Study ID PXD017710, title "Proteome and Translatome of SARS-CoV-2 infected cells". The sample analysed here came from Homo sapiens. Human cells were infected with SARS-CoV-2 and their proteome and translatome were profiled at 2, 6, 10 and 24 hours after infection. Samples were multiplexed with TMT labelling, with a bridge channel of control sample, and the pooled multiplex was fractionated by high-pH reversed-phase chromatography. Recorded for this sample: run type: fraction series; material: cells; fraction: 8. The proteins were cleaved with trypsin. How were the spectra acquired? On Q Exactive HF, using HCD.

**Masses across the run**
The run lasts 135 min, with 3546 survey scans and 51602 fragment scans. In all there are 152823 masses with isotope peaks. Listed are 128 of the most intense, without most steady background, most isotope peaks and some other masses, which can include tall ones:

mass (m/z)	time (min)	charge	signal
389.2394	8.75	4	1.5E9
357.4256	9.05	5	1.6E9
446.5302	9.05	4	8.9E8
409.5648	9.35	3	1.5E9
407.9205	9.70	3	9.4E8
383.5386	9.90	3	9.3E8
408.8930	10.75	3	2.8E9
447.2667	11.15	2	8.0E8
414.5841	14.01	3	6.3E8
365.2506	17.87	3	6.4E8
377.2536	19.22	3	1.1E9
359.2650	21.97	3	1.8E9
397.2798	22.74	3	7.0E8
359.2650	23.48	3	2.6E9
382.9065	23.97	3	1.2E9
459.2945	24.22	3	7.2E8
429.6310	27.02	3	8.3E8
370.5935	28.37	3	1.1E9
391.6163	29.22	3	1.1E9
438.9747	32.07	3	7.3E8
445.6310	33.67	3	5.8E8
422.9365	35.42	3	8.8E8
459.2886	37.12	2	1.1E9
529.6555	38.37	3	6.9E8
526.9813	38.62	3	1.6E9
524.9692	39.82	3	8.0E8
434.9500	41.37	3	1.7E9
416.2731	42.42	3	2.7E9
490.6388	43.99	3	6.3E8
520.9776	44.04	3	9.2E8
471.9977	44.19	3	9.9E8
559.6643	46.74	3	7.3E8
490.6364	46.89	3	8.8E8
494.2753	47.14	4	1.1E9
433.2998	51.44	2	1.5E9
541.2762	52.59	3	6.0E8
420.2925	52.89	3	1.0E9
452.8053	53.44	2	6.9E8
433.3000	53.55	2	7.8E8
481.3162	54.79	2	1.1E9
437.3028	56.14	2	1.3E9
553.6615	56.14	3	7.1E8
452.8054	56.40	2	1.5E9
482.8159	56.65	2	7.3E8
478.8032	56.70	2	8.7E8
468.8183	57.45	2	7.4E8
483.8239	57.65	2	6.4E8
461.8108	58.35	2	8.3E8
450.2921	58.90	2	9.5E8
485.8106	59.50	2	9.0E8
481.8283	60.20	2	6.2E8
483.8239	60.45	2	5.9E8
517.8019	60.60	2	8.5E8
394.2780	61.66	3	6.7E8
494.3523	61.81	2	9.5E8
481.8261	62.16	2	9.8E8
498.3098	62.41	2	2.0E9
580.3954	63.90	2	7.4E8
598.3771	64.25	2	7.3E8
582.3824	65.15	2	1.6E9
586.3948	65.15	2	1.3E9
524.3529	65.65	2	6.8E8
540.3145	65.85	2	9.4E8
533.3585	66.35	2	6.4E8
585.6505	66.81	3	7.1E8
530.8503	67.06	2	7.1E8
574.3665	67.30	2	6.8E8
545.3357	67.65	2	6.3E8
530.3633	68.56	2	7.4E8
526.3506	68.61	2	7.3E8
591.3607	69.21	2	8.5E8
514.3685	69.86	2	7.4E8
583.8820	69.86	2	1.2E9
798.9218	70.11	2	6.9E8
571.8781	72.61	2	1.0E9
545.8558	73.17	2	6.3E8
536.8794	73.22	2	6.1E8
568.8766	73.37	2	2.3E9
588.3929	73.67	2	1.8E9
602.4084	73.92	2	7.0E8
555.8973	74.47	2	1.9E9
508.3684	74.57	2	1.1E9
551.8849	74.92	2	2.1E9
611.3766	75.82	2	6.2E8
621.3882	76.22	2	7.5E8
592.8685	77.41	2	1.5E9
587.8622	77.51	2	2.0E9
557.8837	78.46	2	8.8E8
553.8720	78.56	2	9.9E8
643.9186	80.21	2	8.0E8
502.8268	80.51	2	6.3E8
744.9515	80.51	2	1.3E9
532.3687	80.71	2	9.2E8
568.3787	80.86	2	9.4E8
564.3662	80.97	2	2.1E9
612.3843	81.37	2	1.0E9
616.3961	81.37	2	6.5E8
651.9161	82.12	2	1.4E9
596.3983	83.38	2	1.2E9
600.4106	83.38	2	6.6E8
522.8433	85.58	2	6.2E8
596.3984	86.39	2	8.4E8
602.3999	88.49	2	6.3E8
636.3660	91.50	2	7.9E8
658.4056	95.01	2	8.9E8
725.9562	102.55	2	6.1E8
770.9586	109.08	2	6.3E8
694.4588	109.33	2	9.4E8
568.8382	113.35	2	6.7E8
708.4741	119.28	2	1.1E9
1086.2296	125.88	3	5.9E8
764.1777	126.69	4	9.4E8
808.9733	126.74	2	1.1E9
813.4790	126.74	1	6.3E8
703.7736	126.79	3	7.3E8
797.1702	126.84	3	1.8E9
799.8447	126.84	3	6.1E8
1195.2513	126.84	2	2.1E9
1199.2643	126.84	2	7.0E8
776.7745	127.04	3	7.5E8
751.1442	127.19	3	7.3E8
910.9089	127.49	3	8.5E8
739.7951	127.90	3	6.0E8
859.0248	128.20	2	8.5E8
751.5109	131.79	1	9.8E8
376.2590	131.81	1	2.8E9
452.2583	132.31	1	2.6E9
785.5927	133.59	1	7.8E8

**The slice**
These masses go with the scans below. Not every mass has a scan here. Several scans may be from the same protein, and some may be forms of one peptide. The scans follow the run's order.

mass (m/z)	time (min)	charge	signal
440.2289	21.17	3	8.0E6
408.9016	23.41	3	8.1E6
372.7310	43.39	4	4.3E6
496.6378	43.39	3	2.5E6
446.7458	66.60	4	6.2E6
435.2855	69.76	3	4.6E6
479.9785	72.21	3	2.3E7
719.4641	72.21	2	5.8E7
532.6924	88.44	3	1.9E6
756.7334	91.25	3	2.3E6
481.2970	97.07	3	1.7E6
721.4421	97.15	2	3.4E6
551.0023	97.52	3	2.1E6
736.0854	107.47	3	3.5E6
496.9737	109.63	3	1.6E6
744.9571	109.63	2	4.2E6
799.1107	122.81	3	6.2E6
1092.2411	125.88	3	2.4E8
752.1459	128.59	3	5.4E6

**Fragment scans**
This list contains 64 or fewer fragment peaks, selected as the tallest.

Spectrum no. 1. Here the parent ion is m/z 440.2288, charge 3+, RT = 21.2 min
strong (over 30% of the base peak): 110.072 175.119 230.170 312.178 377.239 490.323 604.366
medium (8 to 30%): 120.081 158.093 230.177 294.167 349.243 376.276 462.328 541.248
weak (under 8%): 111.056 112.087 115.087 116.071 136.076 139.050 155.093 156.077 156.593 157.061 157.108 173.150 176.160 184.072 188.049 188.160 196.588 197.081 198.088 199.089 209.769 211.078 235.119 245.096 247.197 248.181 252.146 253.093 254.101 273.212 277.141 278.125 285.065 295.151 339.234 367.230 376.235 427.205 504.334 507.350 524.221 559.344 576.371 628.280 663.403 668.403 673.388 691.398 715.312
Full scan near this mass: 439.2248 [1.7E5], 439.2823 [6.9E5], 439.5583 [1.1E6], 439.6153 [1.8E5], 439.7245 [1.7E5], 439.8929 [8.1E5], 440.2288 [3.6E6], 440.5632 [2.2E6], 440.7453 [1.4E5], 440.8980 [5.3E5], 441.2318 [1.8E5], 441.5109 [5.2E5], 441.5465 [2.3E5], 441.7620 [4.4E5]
Annotated peaks:
m/z 110.072: H immonium
m/z 112.087: R-NH3 immonium
m/z 120.081: F immonium
m/z 156.593: y2 2+
m/z 157.108: y1-H2O
m/z 158.093: y1-NH3
m/z 175.119: y1
m/z 230.170: intact tag
m/z 253.093: internal-DH
m/z 294.167: y2-H2O
m/z 295.151: y2-NH3
m/z 312.178: y2
m/z 349.243: a1
m/z 377.239: b1
m/z 427.205: y3
m/z 462.328: a2
m/z 490.323: b2
m/z 524.221: y4-NH3
m/z 541.248: y4
m/z 576.371: a3
m/z 604.366: b3
m/z 628.280: y5
m/z 663.403: a4
m/z 673.388: b4-H2O
m/z 691.398: b4
m/z 715.312: y6
Top hit: [TMT6plex]-FLNSSNDHR - almost certain, 99%
Source protein: Activating signal cointegrator 1 complex subunit 3 (ASCC3, Q8N3C0)

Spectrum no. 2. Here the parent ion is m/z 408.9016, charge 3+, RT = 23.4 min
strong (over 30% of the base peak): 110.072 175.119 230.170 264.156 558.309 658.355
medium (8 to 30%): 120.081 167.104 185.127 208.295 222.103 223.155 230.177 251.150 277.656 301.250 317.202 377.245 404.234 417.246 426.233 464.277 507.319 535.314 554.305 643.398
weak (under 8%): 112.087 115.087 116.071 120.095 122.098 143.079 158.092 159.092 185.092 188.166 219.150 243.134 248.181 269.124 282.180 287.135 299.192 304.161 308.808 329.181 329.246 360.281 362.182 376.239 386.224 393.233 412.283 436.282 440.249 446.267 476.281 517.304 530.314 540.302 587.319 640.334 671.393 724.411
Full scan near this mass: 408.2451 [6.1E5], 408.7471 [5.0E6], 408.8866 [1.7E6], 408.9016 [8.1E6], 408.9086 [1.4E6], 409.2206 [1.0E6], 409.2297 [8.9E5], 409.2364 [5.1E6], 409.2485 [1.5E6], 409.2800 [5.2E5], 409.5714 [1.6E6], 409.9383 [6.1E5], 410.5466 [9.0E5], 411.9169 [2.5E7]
Annotated peaks:
m/z 110.072: H immonium
m/z 112.087: R-NH3 immonium
m/z 158.092: y1-NH3
m/z 175.119: y1
m/z 230.170: intact tag
m/z 277.656: y4 2+
m/z 287.135: y2-NH3
m/z 304.161: y2
m/z 317.202: b1
m/z 376.239: a2
m/z 386.224: b2-H2O
m/z 404.234: b2
m/z 417.246: y3
m/z 530.314: a4
m/z 540.302: b4-H2O
m/z 554.305: y4
m/z 558.309: b4
m/z 643.398: a5
m/z 671.393: b5
m/z 724.411: y6
Top hit: [TMT6plex]-SSPGIHLER - almost certain, 99%
Source protein: Mediator of DNA damage checkpoint protein 1 (MDC1, Q14676)

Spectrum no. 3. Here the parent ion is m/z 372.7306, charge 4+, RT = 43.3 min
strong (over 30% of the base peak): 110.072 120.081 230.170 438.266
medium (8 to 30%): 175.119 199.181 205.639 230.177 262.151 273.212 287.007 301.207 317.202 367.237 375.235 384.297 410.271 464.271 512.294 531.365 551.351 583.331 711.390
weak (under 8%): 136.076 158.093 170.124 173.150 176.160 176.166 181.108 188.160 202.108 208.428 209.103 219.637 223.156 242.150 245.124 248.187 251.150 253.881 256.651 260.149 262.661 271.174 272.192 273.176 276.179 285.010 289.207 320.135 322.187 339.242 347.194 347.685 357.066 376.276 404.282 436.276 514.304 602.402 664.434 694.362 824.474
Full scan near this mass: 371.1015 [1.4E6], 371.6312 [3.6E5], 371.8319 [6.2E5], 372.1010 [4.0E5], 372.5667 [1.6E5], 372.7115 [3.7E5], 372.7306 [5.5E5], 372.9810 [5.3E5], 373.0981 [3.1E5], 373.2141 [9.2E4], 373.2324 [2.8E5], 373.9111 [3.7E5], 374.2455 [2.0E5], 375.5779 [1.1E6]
Annotated peaks:
m/z 110.072: H immonium
m/z 158.093: y1-NH3
m/z 175.119: y1
m/z 181.108: internal-AH-CO
m/z 209.103: internal-AH
m/z 219.637: b2 2+
m/z 223.156: internal-HL-CO
m/z 230.170: intact tag
m/z 242.150: internal-LQ
m/z 245.124: y2-NH3
m/z 251.150: internal-HL
m/z 256.651: y4 2+
m/z 262.151: y2
m/z 273.212: a1
m/z 276.179: b3 2+
m/z 301.207: b1
m/z 322.187: internal-AHL
m/z 347.194: y6-H2O 2+
m/z 347.685: y6-NH3 2+
m/z 375.235: y3
m/z 410.271: a2
m/z 438.266: b2
m/z 512.294: y4
m/z 551.351: b3
m/z 583.331: y5
m/z 664.434: b4
m/z 694.362: y6-NH3
m/z 711.390: y6
m/z 824.474: y7
Top hit: [TMT6plex]-AHLLLQAHLSR - almost certain, 99%
Source protein: Activating signal cointegrator 1 complex subunit 3 (ASCC3, Q8N3C0)

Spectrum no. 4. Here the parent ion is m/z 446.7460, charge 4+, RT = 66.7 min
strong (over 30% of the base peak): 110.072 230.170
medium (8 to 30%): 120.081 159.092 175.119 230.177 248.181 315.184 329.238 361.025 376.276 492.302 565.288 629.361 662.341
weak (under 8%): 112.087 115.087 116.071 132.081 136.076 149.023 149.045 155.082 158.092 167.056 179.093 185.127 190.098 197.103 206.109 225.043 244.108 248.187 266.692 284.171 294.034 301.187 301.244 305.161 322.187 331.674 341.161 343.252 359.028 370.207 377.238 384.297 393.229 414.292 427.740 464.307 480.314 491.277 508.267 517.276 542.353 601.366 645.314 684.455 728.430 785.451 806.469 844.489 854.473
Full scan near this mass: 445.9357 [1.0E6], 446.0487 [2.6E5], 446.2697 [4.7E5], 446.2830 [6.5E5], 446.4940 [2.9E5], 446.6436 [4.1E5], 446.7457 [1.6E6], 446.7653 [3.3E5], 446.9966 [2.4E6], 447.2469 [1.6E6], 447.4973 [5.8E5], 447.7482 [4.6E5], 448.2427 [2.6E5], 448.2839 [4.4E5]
Annotated peaks:
m/z 110.072: H immonium
m/z 112.087: R-NH3 immonium
m/z 120.081: F immonium
m/z 136.076: Y immonium
m/z 155.082: internal-PG
m/z 158.092: y1-NH3
m/z 159.092: W immonium
m/z 175.119: y1
m/z 230.170: intact tag
m/z 244.108: internal-GW
m/z 301.244: a1
m/z 305.161: y2-NH3
m/z 315.184: b3 2+
m/z 322.187: y2
m/z 329.238: b1
m/z 331.674: y5 2+
m/z 341.161: internal-PGW
m/z 393.229: b5 2+
m/z 427.740: b6-H2O 2+
m/z 464.307: a2
m/z 492.302: b2
m/z 508.267: y3
m/z 565.288: y4
m/z 601.366: a3
m/z 629.361: b3
m/z 645.314: y5-NH3
m/z 662.341: y5
m/z 728.430: b4
m/z 785.451: b5
m/z 854.473: b6-H2O
Top hit: [TMT6plex]-VYHVGSHIPGWFR - almost certain, 99%
Source protein: Membrane-associated phosphatidylinositol transfer protein 1 (PITPNM1, O00562)

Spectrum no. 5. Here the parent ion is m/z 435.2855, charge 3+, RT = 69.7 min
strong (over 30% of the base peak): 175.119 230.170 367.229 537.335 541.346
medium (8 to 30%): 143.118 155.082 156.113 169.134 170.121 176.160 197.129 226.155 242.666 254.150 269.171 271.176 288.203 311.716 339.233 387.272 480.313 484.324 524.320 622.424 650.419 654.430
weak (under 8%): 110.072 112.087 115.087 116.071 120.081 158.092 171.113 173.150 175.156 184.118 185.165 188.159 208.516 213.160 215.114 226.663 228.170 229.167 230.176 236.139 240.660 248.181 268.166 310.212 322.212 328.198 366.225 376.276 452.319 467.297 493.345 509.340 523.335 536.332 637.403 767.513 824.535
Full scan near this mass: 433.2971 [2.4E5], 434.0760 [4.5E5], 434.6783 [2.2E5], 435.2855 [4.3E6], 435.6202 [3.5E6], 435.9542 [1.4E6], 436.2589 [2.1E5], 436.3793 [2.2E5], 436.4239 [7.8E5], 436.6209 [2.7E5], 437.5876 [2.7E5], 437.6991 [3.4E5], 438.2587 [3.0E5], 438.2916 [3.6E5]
Annotated peaks:
m/z 110.072: H immonium
m/z 112.087: R-NH3 immonium
m/z 143.118: internal-LG-CO
m/z 155.082: internal-GP
m/z 158.092: y1-NH3
m/z 169.134: internal-PV-CO
m/z 171.113: internal-LG
m/z 175.119: y1
m/z 184.118: b1 2+
m/z 185.165: internal-VI-CO
m/z 197.129: internal-PV
m/z 213.160: internal-VI
m/z 230.170: intact tag
m/z 240.660: b2 2+
m/z 242.666: y4 2+
m/z 254.150: internal-GPV
m/z 268.166: internal-LGP
m/z 269.171: b3 2+
m/z 271.176: y5 2+
m/z 288.203: y2
m/z 310.212: internal-PVI
m/z 339.233: a1
m/z 367.229: b1
m/z 387.272: y3
m/z 452.319: a2
m/z 467.297: y4-NH3
m/z 480.313: b2
m/z 484.324: y4
m/z 509.340: a3
m/z 524.320: y5-NH3
m/z 537.335: b3
m/z 541.346: y5
m/z 622.424: a4
m/z 637.403: y6-NH3
m/z 650.419: b4
m/z 654.430: y6
m/z 767.513: y7
m/z 824.535: y8
Top hit: [TMT6plex]-HLGILGPVIR - almost certain, 99%
Source protein: Hephaestin (HEPH, Q9BQS7)

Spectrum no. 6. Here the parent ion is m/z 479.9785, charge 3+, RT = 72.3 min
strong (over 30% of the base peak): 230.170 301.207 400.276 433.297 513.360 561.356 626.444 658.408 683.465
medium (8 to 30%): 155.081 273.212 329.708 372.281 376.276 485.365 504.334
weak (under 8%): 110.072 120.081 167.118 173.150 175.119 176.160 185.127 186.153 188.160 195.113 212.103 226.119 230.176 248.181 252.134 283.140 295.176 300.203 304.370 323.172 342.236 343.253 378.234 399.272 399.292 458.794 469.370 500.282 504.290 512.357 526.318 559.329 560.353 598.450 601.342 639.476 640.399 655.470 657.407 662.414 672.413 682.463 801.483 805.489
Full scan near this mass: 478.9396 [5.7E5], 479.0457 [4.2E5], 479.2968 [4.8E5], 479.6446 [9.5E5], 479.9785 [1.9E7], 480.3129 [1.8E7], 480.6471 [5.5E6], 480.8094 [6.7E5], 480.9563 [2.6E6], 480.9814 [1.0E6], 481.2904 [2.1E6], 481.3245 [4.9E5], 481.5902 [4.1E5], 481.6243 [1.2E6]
Annotated peaks:
m/z 155.081: internal-GP
m/z 167.118: internal-PP-CO
m/z 195.113: internal-PP
m/z 226.119: internal-PGA
m/z 230.170: intact tag
m/z 252.134: internal-GPP
m/z 273.212: a1
m/z 283.140: internal-PGAG
m/z 301.207: b1
m/z 323.172: internal-PPGA
m/z 329.708: y5 2+
m/z 372.281: a2
m/z 376.276: y1
m/z 378.234: y6 2+
m/z 400.276: b2
m/z 433.297: y2
m/z 485.365: a3
m/z 504.334: y3
m/z 513.360: b3
m/z 561.356: y4
m/z 598.450: a4
m/z 626.444: b4
m/z 655.470: a5
m/z 658.408: y5
m/z 683.465: b5
Top hit: [TMT6plex]-AVLLGPPGAGK[TMT6plex] - almost certain, 99%
Source protein: Adenylate kinase 2, mitochondrial (AK2, P54819)

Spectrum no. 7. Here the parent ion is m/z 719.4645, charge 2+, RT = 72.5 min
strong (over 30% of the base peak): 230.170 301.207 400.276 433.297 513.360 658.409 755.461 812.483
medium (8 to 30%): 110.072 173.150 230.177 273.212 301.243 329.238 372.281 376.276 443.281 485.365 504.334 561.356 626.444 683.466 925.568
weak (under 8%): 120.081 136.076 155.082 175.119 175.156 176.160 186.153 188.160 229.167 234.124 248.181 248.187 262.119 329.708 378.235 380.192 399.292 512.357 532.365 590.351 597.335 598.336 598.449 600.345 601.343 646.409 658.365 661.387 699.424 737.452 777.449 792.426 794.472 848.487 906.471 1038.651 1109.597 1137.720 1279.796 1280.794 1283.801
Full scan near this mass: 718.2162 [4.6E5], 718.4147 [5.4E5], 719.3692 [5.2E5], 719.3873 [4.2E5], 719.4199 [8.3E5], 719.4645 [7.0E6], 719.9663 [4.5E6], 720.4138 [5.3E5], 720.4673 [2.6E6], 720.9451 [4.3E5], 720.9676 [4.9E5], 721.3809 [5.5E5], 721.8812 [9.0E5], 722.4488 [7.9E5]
The same neutral mass as scan 6, in a different charge state and at about the same time. The peaks in common include scan 6's b5, y1, y2, y3, y4, y5, y5 2+ and y6 2+.
Annotated peaks:
m/z 155.082: internal-GP
m/z 230.170: intact tag
m/z 273.212: a1
m/z 301.207: b1
m/z 329.708: y5 2+
m/z 372.281: a2
m/z 376.276: y1
m/z 378.235: y6 2+
m/z 380.192: internal-PPGAG
m/z 400.276: b2
m/z 433.297: y2
m/z 485.365: a3
m/z 504.334: y3
m/z 513.360: b3
m/z 561.356: y4
m/z 598.449: a4
m/z 626.444: b4
m/z 658.409: y5
m/z 683.466: b5
m/z 755.461: y6
m/z 812.483: y7
m/z 925.568: y8
m/z 1038.651: y9
m/z 1137.720: y10
Top hit: [TMT6plex]-AVLLGPPGAGK[TMT6plex] - almost certain, 99%
Source protein: Adenylate kinase 2, mitochondrial (AK2, P54819)

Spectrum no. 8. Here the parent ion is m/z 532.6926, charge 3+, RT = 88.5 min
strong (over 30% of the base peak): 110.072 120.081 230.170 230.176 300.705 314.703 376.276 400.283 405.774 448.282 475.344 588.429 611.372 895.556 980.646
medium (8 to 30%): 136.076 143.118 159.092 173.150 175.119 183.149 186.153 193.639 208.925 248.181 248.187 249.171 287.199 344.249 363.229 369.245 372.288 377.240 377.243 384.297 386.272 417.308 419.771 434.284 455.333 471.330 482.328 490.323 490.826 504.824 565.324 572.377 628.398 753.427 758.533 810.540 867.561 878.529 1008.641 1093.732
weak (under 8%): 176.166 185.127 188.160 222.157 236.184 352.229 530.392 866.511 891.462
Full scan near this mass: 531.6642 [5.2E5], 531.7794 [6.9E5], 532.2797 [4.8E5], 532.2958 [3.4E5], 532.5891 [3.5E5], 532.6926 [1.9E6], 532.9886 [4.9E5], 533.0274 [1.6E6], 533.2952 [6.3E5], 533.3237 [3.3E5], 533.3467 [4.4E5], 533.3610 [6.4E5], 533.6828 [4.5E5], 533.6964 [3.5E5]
Annotated peaks:
m/z 193.639: b1 2+
m/z 230.170: intact tag
m/z 314.703: b3 2+
m/z 363.229: b4 2+
m/z 376.276: y1
m/z 386.272: b1
m/z 419.771: b5 2+
m/z 448.282: b6 2+
m/z 475.344: y2
m/z 482.328: b2-NH3
m/z 504.824: b7 2+
m/z 588.429: y3
m/z 611.372: b3-NH3
m/z 628.398: b3
m/z 758.533: y5
m/z 867.561: a6
m/z 878.529: b6-NH3
m/z 895.556: b6
m/z 980.646: a7
m/z 1008.641: b7
Top hit: [TMT6plex]-RLEPLGIIVK[TMT6plex] - almost certain, 99%
Source protein: Activating signal cointegrator 1 complex subunit 3 (ASCC3, Q8N3C0)

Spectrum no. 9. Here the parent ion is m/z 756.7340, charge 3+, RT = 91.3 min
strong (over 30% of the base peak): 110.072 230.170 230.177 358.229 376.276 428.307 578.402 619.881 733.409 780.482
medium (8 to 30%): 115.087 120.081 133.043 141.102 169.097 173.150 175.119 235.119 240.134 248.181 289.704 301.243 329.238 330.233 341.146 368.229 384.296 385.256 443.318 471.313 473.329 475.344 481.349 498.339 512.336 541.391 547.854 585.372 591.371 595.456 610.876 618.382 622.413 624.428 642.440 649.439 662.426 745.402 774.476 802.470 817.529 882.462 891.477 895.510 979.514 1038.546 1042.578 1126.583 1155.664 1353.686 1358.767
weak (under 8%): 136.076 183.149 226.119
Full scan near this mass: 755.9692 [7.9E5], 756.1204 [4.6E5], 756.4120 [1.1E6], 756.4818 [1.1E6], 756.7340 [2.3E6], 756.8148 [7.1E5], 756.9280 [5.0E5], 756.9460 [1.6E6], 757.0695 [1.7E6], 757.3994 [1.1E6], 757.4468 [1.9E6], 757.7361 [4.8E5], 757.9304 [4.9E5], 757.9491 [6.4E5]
Annotated peaks:
m/z 110.072: H immonium
m/z 120.081: F immonium
m/z 133.043: C(cam) immonium
m/z 175.119: y1
m/z 230.170: intact tag
m/z 301.243: a1
m/z 329.238: b1
m/z 341.146: internal-PQD
m/z 368.229: y3-NH3
m/z 385.256: y3
m/z 428.307: b2
m/z 498.339: y4
m/z 541.391: b3
m/z 585.372: y5
m/z 624.428: b4-H2O
m/z 642.440: b4
m/z 745.402: y6
m/z 774.476: a5
m/z 802.470: b5
m/z 882.462: y7
m/z 979.514: y8
m/z 1126.583: y9
Top hit: [TMT6plex]-VVITC[Carbamidomethyl]PQDFPHC[Carbamidomethyl]SIPLR - almost certain, 99%
Source protein: Mediator of DNA damage checkpoint protein 1 (MDC1, Q14676)

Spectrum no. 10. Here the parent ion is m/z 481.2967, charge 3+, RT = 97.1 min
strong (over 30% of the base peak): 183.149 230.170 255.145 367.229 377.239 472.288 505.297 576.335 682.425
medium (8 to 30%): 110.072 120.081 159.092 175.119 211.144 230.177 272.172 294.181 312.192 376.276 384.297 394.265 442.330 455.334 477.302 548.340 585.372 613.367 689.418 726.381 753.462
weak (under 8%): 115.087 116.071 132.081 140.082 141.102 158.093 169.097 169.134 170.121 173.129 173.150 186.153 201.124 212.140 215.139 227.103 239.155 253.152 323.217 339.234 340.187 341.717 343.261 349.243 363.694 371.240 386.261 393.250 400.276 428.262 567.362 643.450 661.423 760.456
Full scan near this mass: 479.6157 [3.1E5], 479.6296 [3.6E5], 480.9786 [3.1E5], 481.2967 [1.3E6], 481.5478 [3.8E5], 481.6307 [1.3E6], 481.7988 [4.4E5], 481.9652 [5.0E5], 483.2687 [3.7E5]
Annotated peaks:
m/z 120.081: F immonium
m/z 141.102: internal-AP-CO
m/z 158.093: y1-NH3
m/z 169.097: internal-AP
m/z 173.129: internal-TV-CO
m/z 175.119: y1
m/z 183.149: internal-PL-CO
m/z 201.124: internal-TV
m/z 211.144: internal-PL
m/z 215.139: internal-LT
m/z 230.170: intact tag
m/z 255.145: y2-NH3
m/z 272.172: y2
m/z 294.181: internal-PLT-H2O
m/z 312.192: internal-PLT
m/z 341.717: y6 2+
m/z 349.243: a1
m/z 371.240: y3
m/z 377.239: b1
m/z 472.288: y4
m/z 477.302: a2
m/z 505.297: b2
m/z 548.340: a3
m/z 567.362: y5-H2O
m/z 576.335: b3
m/z 585.372: y5
m/z 661.423: a4
m/z 682.425: y6
m/z 689.418: b4
m/z 753.462: y7
m/z 760.456: b5
Top hit: [TMT6plex]-FQAIAPLTVPR - almost certain, 99%
Source protein: Membrane-associated phosphatidylinositol transfer protein 1 (PITPNM1, O00562)

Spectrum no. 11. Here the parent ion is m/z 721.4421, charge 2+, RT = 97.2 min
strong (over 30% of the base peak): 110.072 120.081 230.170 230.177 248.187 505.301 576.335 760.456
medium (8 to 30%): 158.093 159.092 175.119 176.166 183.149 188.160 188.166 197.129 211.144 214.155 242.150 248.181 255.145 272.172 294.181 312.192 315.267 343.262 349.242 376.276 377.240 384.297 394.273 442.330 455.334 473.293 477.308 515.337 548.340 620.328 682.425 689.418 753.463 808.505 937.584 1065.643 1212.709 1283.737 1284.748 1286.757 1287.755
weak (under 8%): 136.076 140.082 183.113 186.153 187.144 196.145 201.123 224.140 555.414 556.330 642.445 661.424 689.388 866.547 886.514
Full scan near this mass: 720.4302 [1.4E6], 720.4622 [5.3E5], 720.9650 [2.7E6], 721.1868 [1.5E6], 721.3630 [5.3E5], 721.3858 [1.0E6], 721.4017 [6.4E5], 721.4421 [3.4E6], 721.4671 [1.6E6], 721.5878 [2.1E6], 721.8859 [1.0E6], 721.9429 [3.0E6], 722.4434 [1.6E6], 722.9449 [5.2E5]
The same neutral mass as scan 10, in a different charge state and at about the same time. Shared peaks include scan 10's b2, b3, b4, b5, y1, y2, y6 and y7.
Annotated peaks:
m/z 120.081: F immonium
m/z 158.093: y1-NH3
m/z 175.119: y1
m/z 230.170: intact tag
m/z 255.145: y2-NH3
m/z 272.172: y2
m/z 294.181: internal-PLT-H2O
m/z 312.192: internal-PLT
m/z 349.242: a1
m/z 377.240: b1
m/z 477.308: a2
m/z 505.301: b2
m/z 548.340: a3
m/z 576.335: b3
m/z 661.424: a4
m/z 682.425: y6
m/z 689.418: b4
m/z 753.463: y7
m/z 760.456: b5
m/z 866.547: y8
m/z 937.584: y9
m/z 1065.643: y10
Top hit: [TMT6plex]-FQAIAPLTVPR - almost certain, 99%
Source protein: Membrane-associated phosphatidylinositol transfer protein 1 (PITPNM1, O00562)

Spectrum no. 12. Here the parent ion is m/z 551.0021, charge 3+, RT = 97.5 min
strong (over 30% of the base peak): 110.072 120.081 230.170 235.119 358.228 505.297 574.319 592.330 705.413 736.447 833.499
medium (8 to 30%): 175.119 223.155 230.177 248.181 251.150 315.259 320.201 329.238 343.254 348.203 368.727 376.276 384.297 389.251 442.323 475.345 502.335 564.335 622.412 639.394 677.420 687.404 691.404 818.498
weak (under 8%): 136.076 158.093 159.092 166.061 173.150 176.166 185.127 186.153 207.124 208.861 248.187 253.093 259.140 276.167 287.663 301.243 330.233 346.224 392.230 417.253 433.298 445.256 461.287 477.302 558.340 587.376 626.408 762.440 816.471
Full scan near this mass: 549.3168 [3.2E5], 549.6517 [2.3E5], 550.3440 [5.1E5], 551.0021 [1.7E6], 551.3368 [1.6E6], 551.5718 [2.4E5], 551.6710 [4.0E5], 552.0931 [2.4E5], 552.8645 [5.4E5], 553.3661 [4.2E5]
Annotated peaks:
m/z 110.072: H immonium
m/z 120.081: F immonium
m/z 158.093: y1-NH3
m/z 175.119: y1
m/z 207.124: internal-PH-CO
m/z 223.155: internal-HI-CO
m/z 230.170: intact tag
m/z 235.119: internal-PH
m/z 251.150: internal-HI
m/z 259.140: y2-NH3
m/z 276.167: y2
m/z 320.201: y5 2+
m/z 330.233: a1
m/z 348.203: internal-PHI
m/z 358.228: b1
m/z 368.727: y6 2+
m/z 389.251: y3
m/z 417.253: y7 2+
m/z 445.256: internal-LPPH
m/z 461.287: internal-PHIL
m/z 477.302: a2
m/z 502.335: y4
m/z 505.297: b2
m/z 558.340: internal-PPHIL
m/z 564.335: a3
m/z 574.319: b3-H2O
m/z 592.330: b3
m/z 639.394: y5
m/z 677.420: a4
m/z 687.404: b4-H2O
m/z 705.413: b4
m/z 736.447: y6
m/z 816.471: y7-NH3
m/z 818.498: b5
m/z 833.499: y7
Top hit: [TMT6plex]-QFSILPPHILTR - almost certain, 99%
Source protein: Activating signal cointegrator 1 complex subunit 3 (ASCC3, Q8N3C0)

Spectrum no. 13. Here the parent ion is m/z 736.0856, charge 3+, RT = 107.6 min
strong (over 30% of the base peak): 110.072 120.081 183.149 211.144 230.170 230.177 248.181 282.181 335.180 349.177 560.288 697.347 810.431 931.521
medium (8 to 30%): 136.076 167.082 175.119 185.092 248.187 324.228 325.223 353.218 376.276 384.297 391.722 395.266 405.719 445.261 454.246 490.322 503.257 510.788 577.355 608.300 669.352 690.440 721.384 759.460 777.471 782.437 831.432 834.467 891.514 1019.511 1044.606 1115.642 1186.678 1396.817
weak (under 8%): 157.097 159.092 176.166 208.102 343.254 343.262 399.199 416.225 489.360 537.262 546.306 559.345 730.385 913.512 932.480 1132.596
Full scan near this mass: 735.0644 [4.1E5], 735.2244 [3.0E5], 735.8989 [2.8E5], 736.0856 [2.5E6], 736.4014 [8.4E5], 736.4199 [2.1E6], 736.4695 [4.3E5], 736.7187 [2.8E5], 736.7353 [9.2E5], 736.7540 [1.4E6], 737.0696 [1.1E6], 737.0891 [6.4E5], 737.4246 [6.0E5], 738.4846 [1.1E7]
Annotated peaks:
m/z 110.072: H immonium
m/z 175.119: y1
m/z 183.149: internal-IP-CO
m/z 211.144: internal-IP
m/z 230.170: intact tag
m/z 282.181: internal-PLA
m/z 324.228: internal-IPL
m/z 353.218: internal-PLAA
m/z 395.266: internal-IPLA
m/z 405.719: b5 2+
m/z 445.261: b2
m/z 454.246: b6 2+
m/z 510.788: b7 2+
m/z 537.262: y5
m/z 546.306: b8 2+
m/z 560.288: b3
m/z 608.300: y6
m/z 669.352: a4
m/z 697.347: b4
m/z 721.384: y7
m/z 782.437: a5
m/z 810.431: b5
m/z 834.467: y8
m/z 913.512: y9-H2O
m/z 931.521: y9
m/z 1044.606: y10
m/z 1115.642: y11
m/z 1186.678: y12
m/z 1396.817: y14
Top hit: [TMT6plex]-SQDHIPLAALPLLATSSSR - almost certain, 99%
Source protein: Membrane-associated phosphatidylinositol transfer protein 1 (PITPNM1, O00562)

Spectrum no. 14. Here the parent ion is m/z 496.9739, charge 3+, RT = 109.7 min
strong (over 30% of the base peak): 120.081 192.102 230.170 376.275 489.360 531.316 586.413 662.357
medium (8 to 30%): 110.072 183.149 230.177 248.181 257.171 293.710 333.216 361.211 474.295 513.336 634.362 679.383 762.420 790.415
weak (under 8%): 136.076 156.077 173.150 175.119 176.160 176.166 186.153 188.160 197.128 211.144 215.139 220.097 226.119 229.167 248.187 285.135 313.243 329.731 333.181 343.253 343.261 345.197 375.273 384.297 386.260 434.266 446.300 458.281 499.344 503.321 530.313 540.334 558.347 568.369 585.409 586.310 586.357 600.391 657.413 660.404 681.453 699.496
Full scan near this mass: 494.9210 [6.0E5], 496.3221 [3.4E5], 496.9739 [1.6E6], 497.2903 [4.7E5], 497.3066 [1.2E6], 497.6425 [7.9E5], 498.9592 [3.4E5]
Annotated peaks:
m/z 183.149: internal-IP-CO
m/z 211.144: internal-IP
m/z 230.170: intact tag
m/z 293.710: y3 2+
m/z 333.216: a1
m/z 361.211: b1
m/z 376.275: y1
m/z 446.300: a2
m/z 474.295: b2
m/z 489.360: y2
m/z 503.321: a3
m/z 531.316: b3
m/z 586.413: y3
m/z 634.362: a4
m/z 662.357: b4
m/z 699.496: y4
m/z 762.420: a5
m/z 790.415: b5
Top hit: [TMT6plex]-MLGMQIPIK[TMT6plex] - almost certain, 99%
Source protein: Hephaestin (HEPH, Q9BQS7)

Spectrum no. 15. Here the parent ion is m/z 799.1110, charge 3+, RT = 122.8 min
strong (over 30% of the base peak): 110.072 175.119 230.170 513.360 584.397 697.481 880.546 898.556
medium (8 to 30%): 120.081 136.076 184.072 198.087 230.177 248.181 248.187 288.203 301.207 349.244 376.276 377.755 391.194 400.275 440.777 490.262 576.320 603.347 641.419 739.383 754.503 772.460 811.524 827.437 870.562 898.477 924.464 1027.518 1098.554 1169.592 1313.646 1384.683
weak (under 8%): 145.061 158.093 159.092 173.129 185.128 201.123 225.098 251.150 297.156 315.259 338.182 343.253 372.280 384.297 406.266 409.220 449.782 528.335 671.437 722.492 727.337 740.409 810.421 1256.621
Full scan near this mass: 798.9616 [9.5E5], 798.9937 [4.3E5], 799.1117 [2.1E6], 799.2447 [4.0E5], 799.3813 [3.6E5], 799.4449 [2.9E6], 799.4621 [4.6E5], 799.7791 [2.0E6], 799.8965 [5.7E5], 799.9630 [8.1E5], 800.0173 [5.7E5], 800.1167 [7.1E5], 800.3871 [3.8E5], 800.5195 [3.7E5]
Annotated peaks:
m/z 110.072: H immonium
m/z 145.061: internal-GS
m/z 158.093: y1-NH3
m/z 173.129: internal-SL-CO
m/z 175.119: y1
m/z 185.128: internal-LA
m/z 201.123: internal-SL
m/z 225.098: internal-SH
m/z 230.170: intact tag
m/z 251.150: internal-HL
m/z 301.207: b1
m/z 338.182: internal-SHL
m/z 372.280: a2
m/z 391.194: y3
m/z 400.275: b2
m/z 409.220: internal-ASHL
m/z 490.262: y4
m/z 513.360: b3
m/z 584.397: b4
m/z 603.347: y5
m/z 697.481: b5
m/z 740.409: y6
m/z 754.503: b6
m/z 811.524: b7
m/z 827.437: y7
m/z 870.562: a8
m/z 880.546: b8-H2O
m/z 898.477: y8
m/z 898.556: b8
m/z 1027.518: y9
m/z 1098.554: y10
m/z 1169.592: y11
m/z 1256.621: y12
m/z 1313.646: y13
m/z 1384.683: y14
Top hit: [TMT6plex]-AVLALGGSLAGSAAEASHLVTDR - almost certain, 99%
Source protein: Mediator of DNA damage checkpoint protein 1 (MDC1, Q14676)

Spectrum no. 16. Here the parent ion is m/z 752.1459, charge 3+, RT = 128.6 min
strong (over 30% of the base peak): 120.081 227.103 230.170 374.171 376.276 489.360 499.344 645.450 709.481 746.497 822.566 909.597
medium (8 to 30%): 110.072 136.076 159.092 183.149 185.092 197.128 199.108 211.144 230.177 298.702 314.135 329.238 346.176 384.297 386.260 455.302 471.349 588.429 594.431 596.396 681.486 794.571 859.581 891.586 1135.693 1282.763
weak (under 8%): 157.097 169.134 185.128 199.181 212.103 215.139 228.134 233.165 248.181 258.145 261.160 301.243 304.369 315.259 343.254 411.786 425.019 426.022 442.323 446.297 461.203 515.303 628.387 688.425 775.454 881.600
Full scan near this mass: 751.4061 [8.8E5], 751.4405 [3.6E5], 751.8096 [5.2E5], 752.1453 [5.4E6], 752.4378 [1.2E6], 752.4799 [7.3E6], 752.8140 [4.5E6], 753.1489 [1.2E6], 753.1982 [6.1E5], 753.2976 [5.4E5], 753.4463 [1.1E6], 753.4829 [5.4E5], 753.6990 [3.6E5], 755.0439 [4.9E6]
Annotated peaks:
m/z 120.081: F immonium
m/z 157.097: internal-GV
m/z 183.149: internal-LP-CO
m/z 185.092: internal-SP
m/z 197.128: internal-LT-H2O
m/z 199.108: internal-PE-CO
m/z 211.144: internal-LP
m/z 215.139: internal-LT
m/z 227.103: internal-PE
m/z 230.170: intact tag
m/z 233.165: internal-FL-CO
m/z 258.145: internal-TGV
m/z 261.160: internal-FL
m/z 301.243: a1
m/z 314.135: internal-SPE
m/z 329.238: b1
m/z 374.171: internal-PEF
m/z 376.276: y1
m/z 386.260: b2
m/z 461.203: internal-SPEF
m/z 471.349: a3
m/z 489.360: y2
m/z 499.344: b3
m/z 588.429: y3
m/z 596.396: b4
m/z 645.450: y4
m/z 681.486: a5
m/z 709.481: b5
m/z 746.497: y5
m/z 794.571: a6
m/z 822.566: b6
m/z 859.581: y6
m/z 881.600: a7
m/z 891.586: b7-H2O
m/z 909.597: b7
m/z 1135.693: b9
m/z 1282.763: b10
Top hit: [TMT6plex]-VGLPLLSPEFLLTGVLK[TMT6plex] - almost certain, 99%
Source protein: Mediator of DNA damage checkpoint protein 1 (MDC1, Q14676)

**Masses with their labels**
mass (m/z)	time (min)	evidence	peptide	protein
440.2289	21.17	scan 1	[TMT6plex]-FLNSSNDHR	ASCC3
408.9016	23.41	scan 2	[TMT6plex]-SSPGIHLER	MDC1
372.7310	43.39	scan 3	[TMT6plex]-AHLLLQAHLSR	ASCC3
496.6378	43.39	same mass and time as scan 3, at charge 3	[TMT6plex]-AHLLLQAHLSR	ASCC3
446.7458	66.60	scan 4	[TMT6plex]-VYHVGSHIPGWFR	PITPNM1
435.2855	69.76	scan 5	[TMT6plex]-HLGILGPVIR	HEPH
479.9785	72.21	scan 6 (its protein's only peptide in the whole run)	[TMT6plex]-AVLLGPPGAGK[TMT6plex]	AK2 (rests on one peptide)
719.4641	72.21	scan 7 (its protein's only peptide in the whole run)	[TMT6plex]-AVLLGPPGAGK[TMT6plex]	AK2 (rests on one peptide)
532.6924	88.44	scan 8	[TMT6plex]-RLEPLGIIVK[TMT6plex]	ASCC3
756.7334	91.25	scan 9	[TMT6plex]-VVITC[Carbamidomethyl]PQDFPHC[Carbamidomethyl]SIPLR	MDC1
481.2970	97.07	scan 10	[TMT6plex]-FQAIAPLTVPR	PITPNM1
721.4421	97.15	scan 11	[TMT6plex]-FQAIAPLTVPR	PITPNM1
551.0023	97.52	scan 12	[TMT6plex]-QFSILPPHILTR	ASCC3
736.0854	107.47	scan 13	[TMT6plex]-SQDHIPLAALPLLATSSSR	PITPNM1
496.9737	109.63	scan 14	[TMT6plex]-MLGMQIPIK[TMT6plex]	HEPH
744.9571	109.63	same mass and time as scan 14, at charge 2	[TMT6plex]-MLGMQIPIK[TMT6plex]	HEPH
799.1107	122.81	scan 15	[TMT6plex]-AVLALGGSLAGSAAEASHLVTDR	MDC1
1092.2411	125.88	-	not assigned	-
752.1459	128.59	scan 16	[TMT6plex]-VGLPLLSPEFLLTGVLK[TMT6plex]	MDC1

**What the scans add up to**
- Scans 1, 3, 8 and 12: 4 peptides of Activating signal cointegrator 1 complex subunit 3 (ASCC3, Q8N3C0). These scans cover residues 294-302, 553-562, 1129-1140 and 1891-1901 of its 2202 residues.
- Scans 2, 9, 15 and 16: 4 peptides of Mediator of DNA damage checkpoint protein 1 (MDC1, Q14676). These scans cover residues 504-512, 1908-1930 and 2038-2071 of its 2089 residues.
- Scans 4, 10, 11 and 13: 3 peptides of Membrane-associated phosphatidylinositol transfer protein 1 (PITPNM1, O00562). These scans cover residues 62-74, 509-527 and 748-758 of its 1244 residues.
- Scans 5 and 14: 2 peptides of Hephaestin (HEPH, Q9BQS7). These scans cover residues 452-461 and 1095-1103 of its 1158 residues.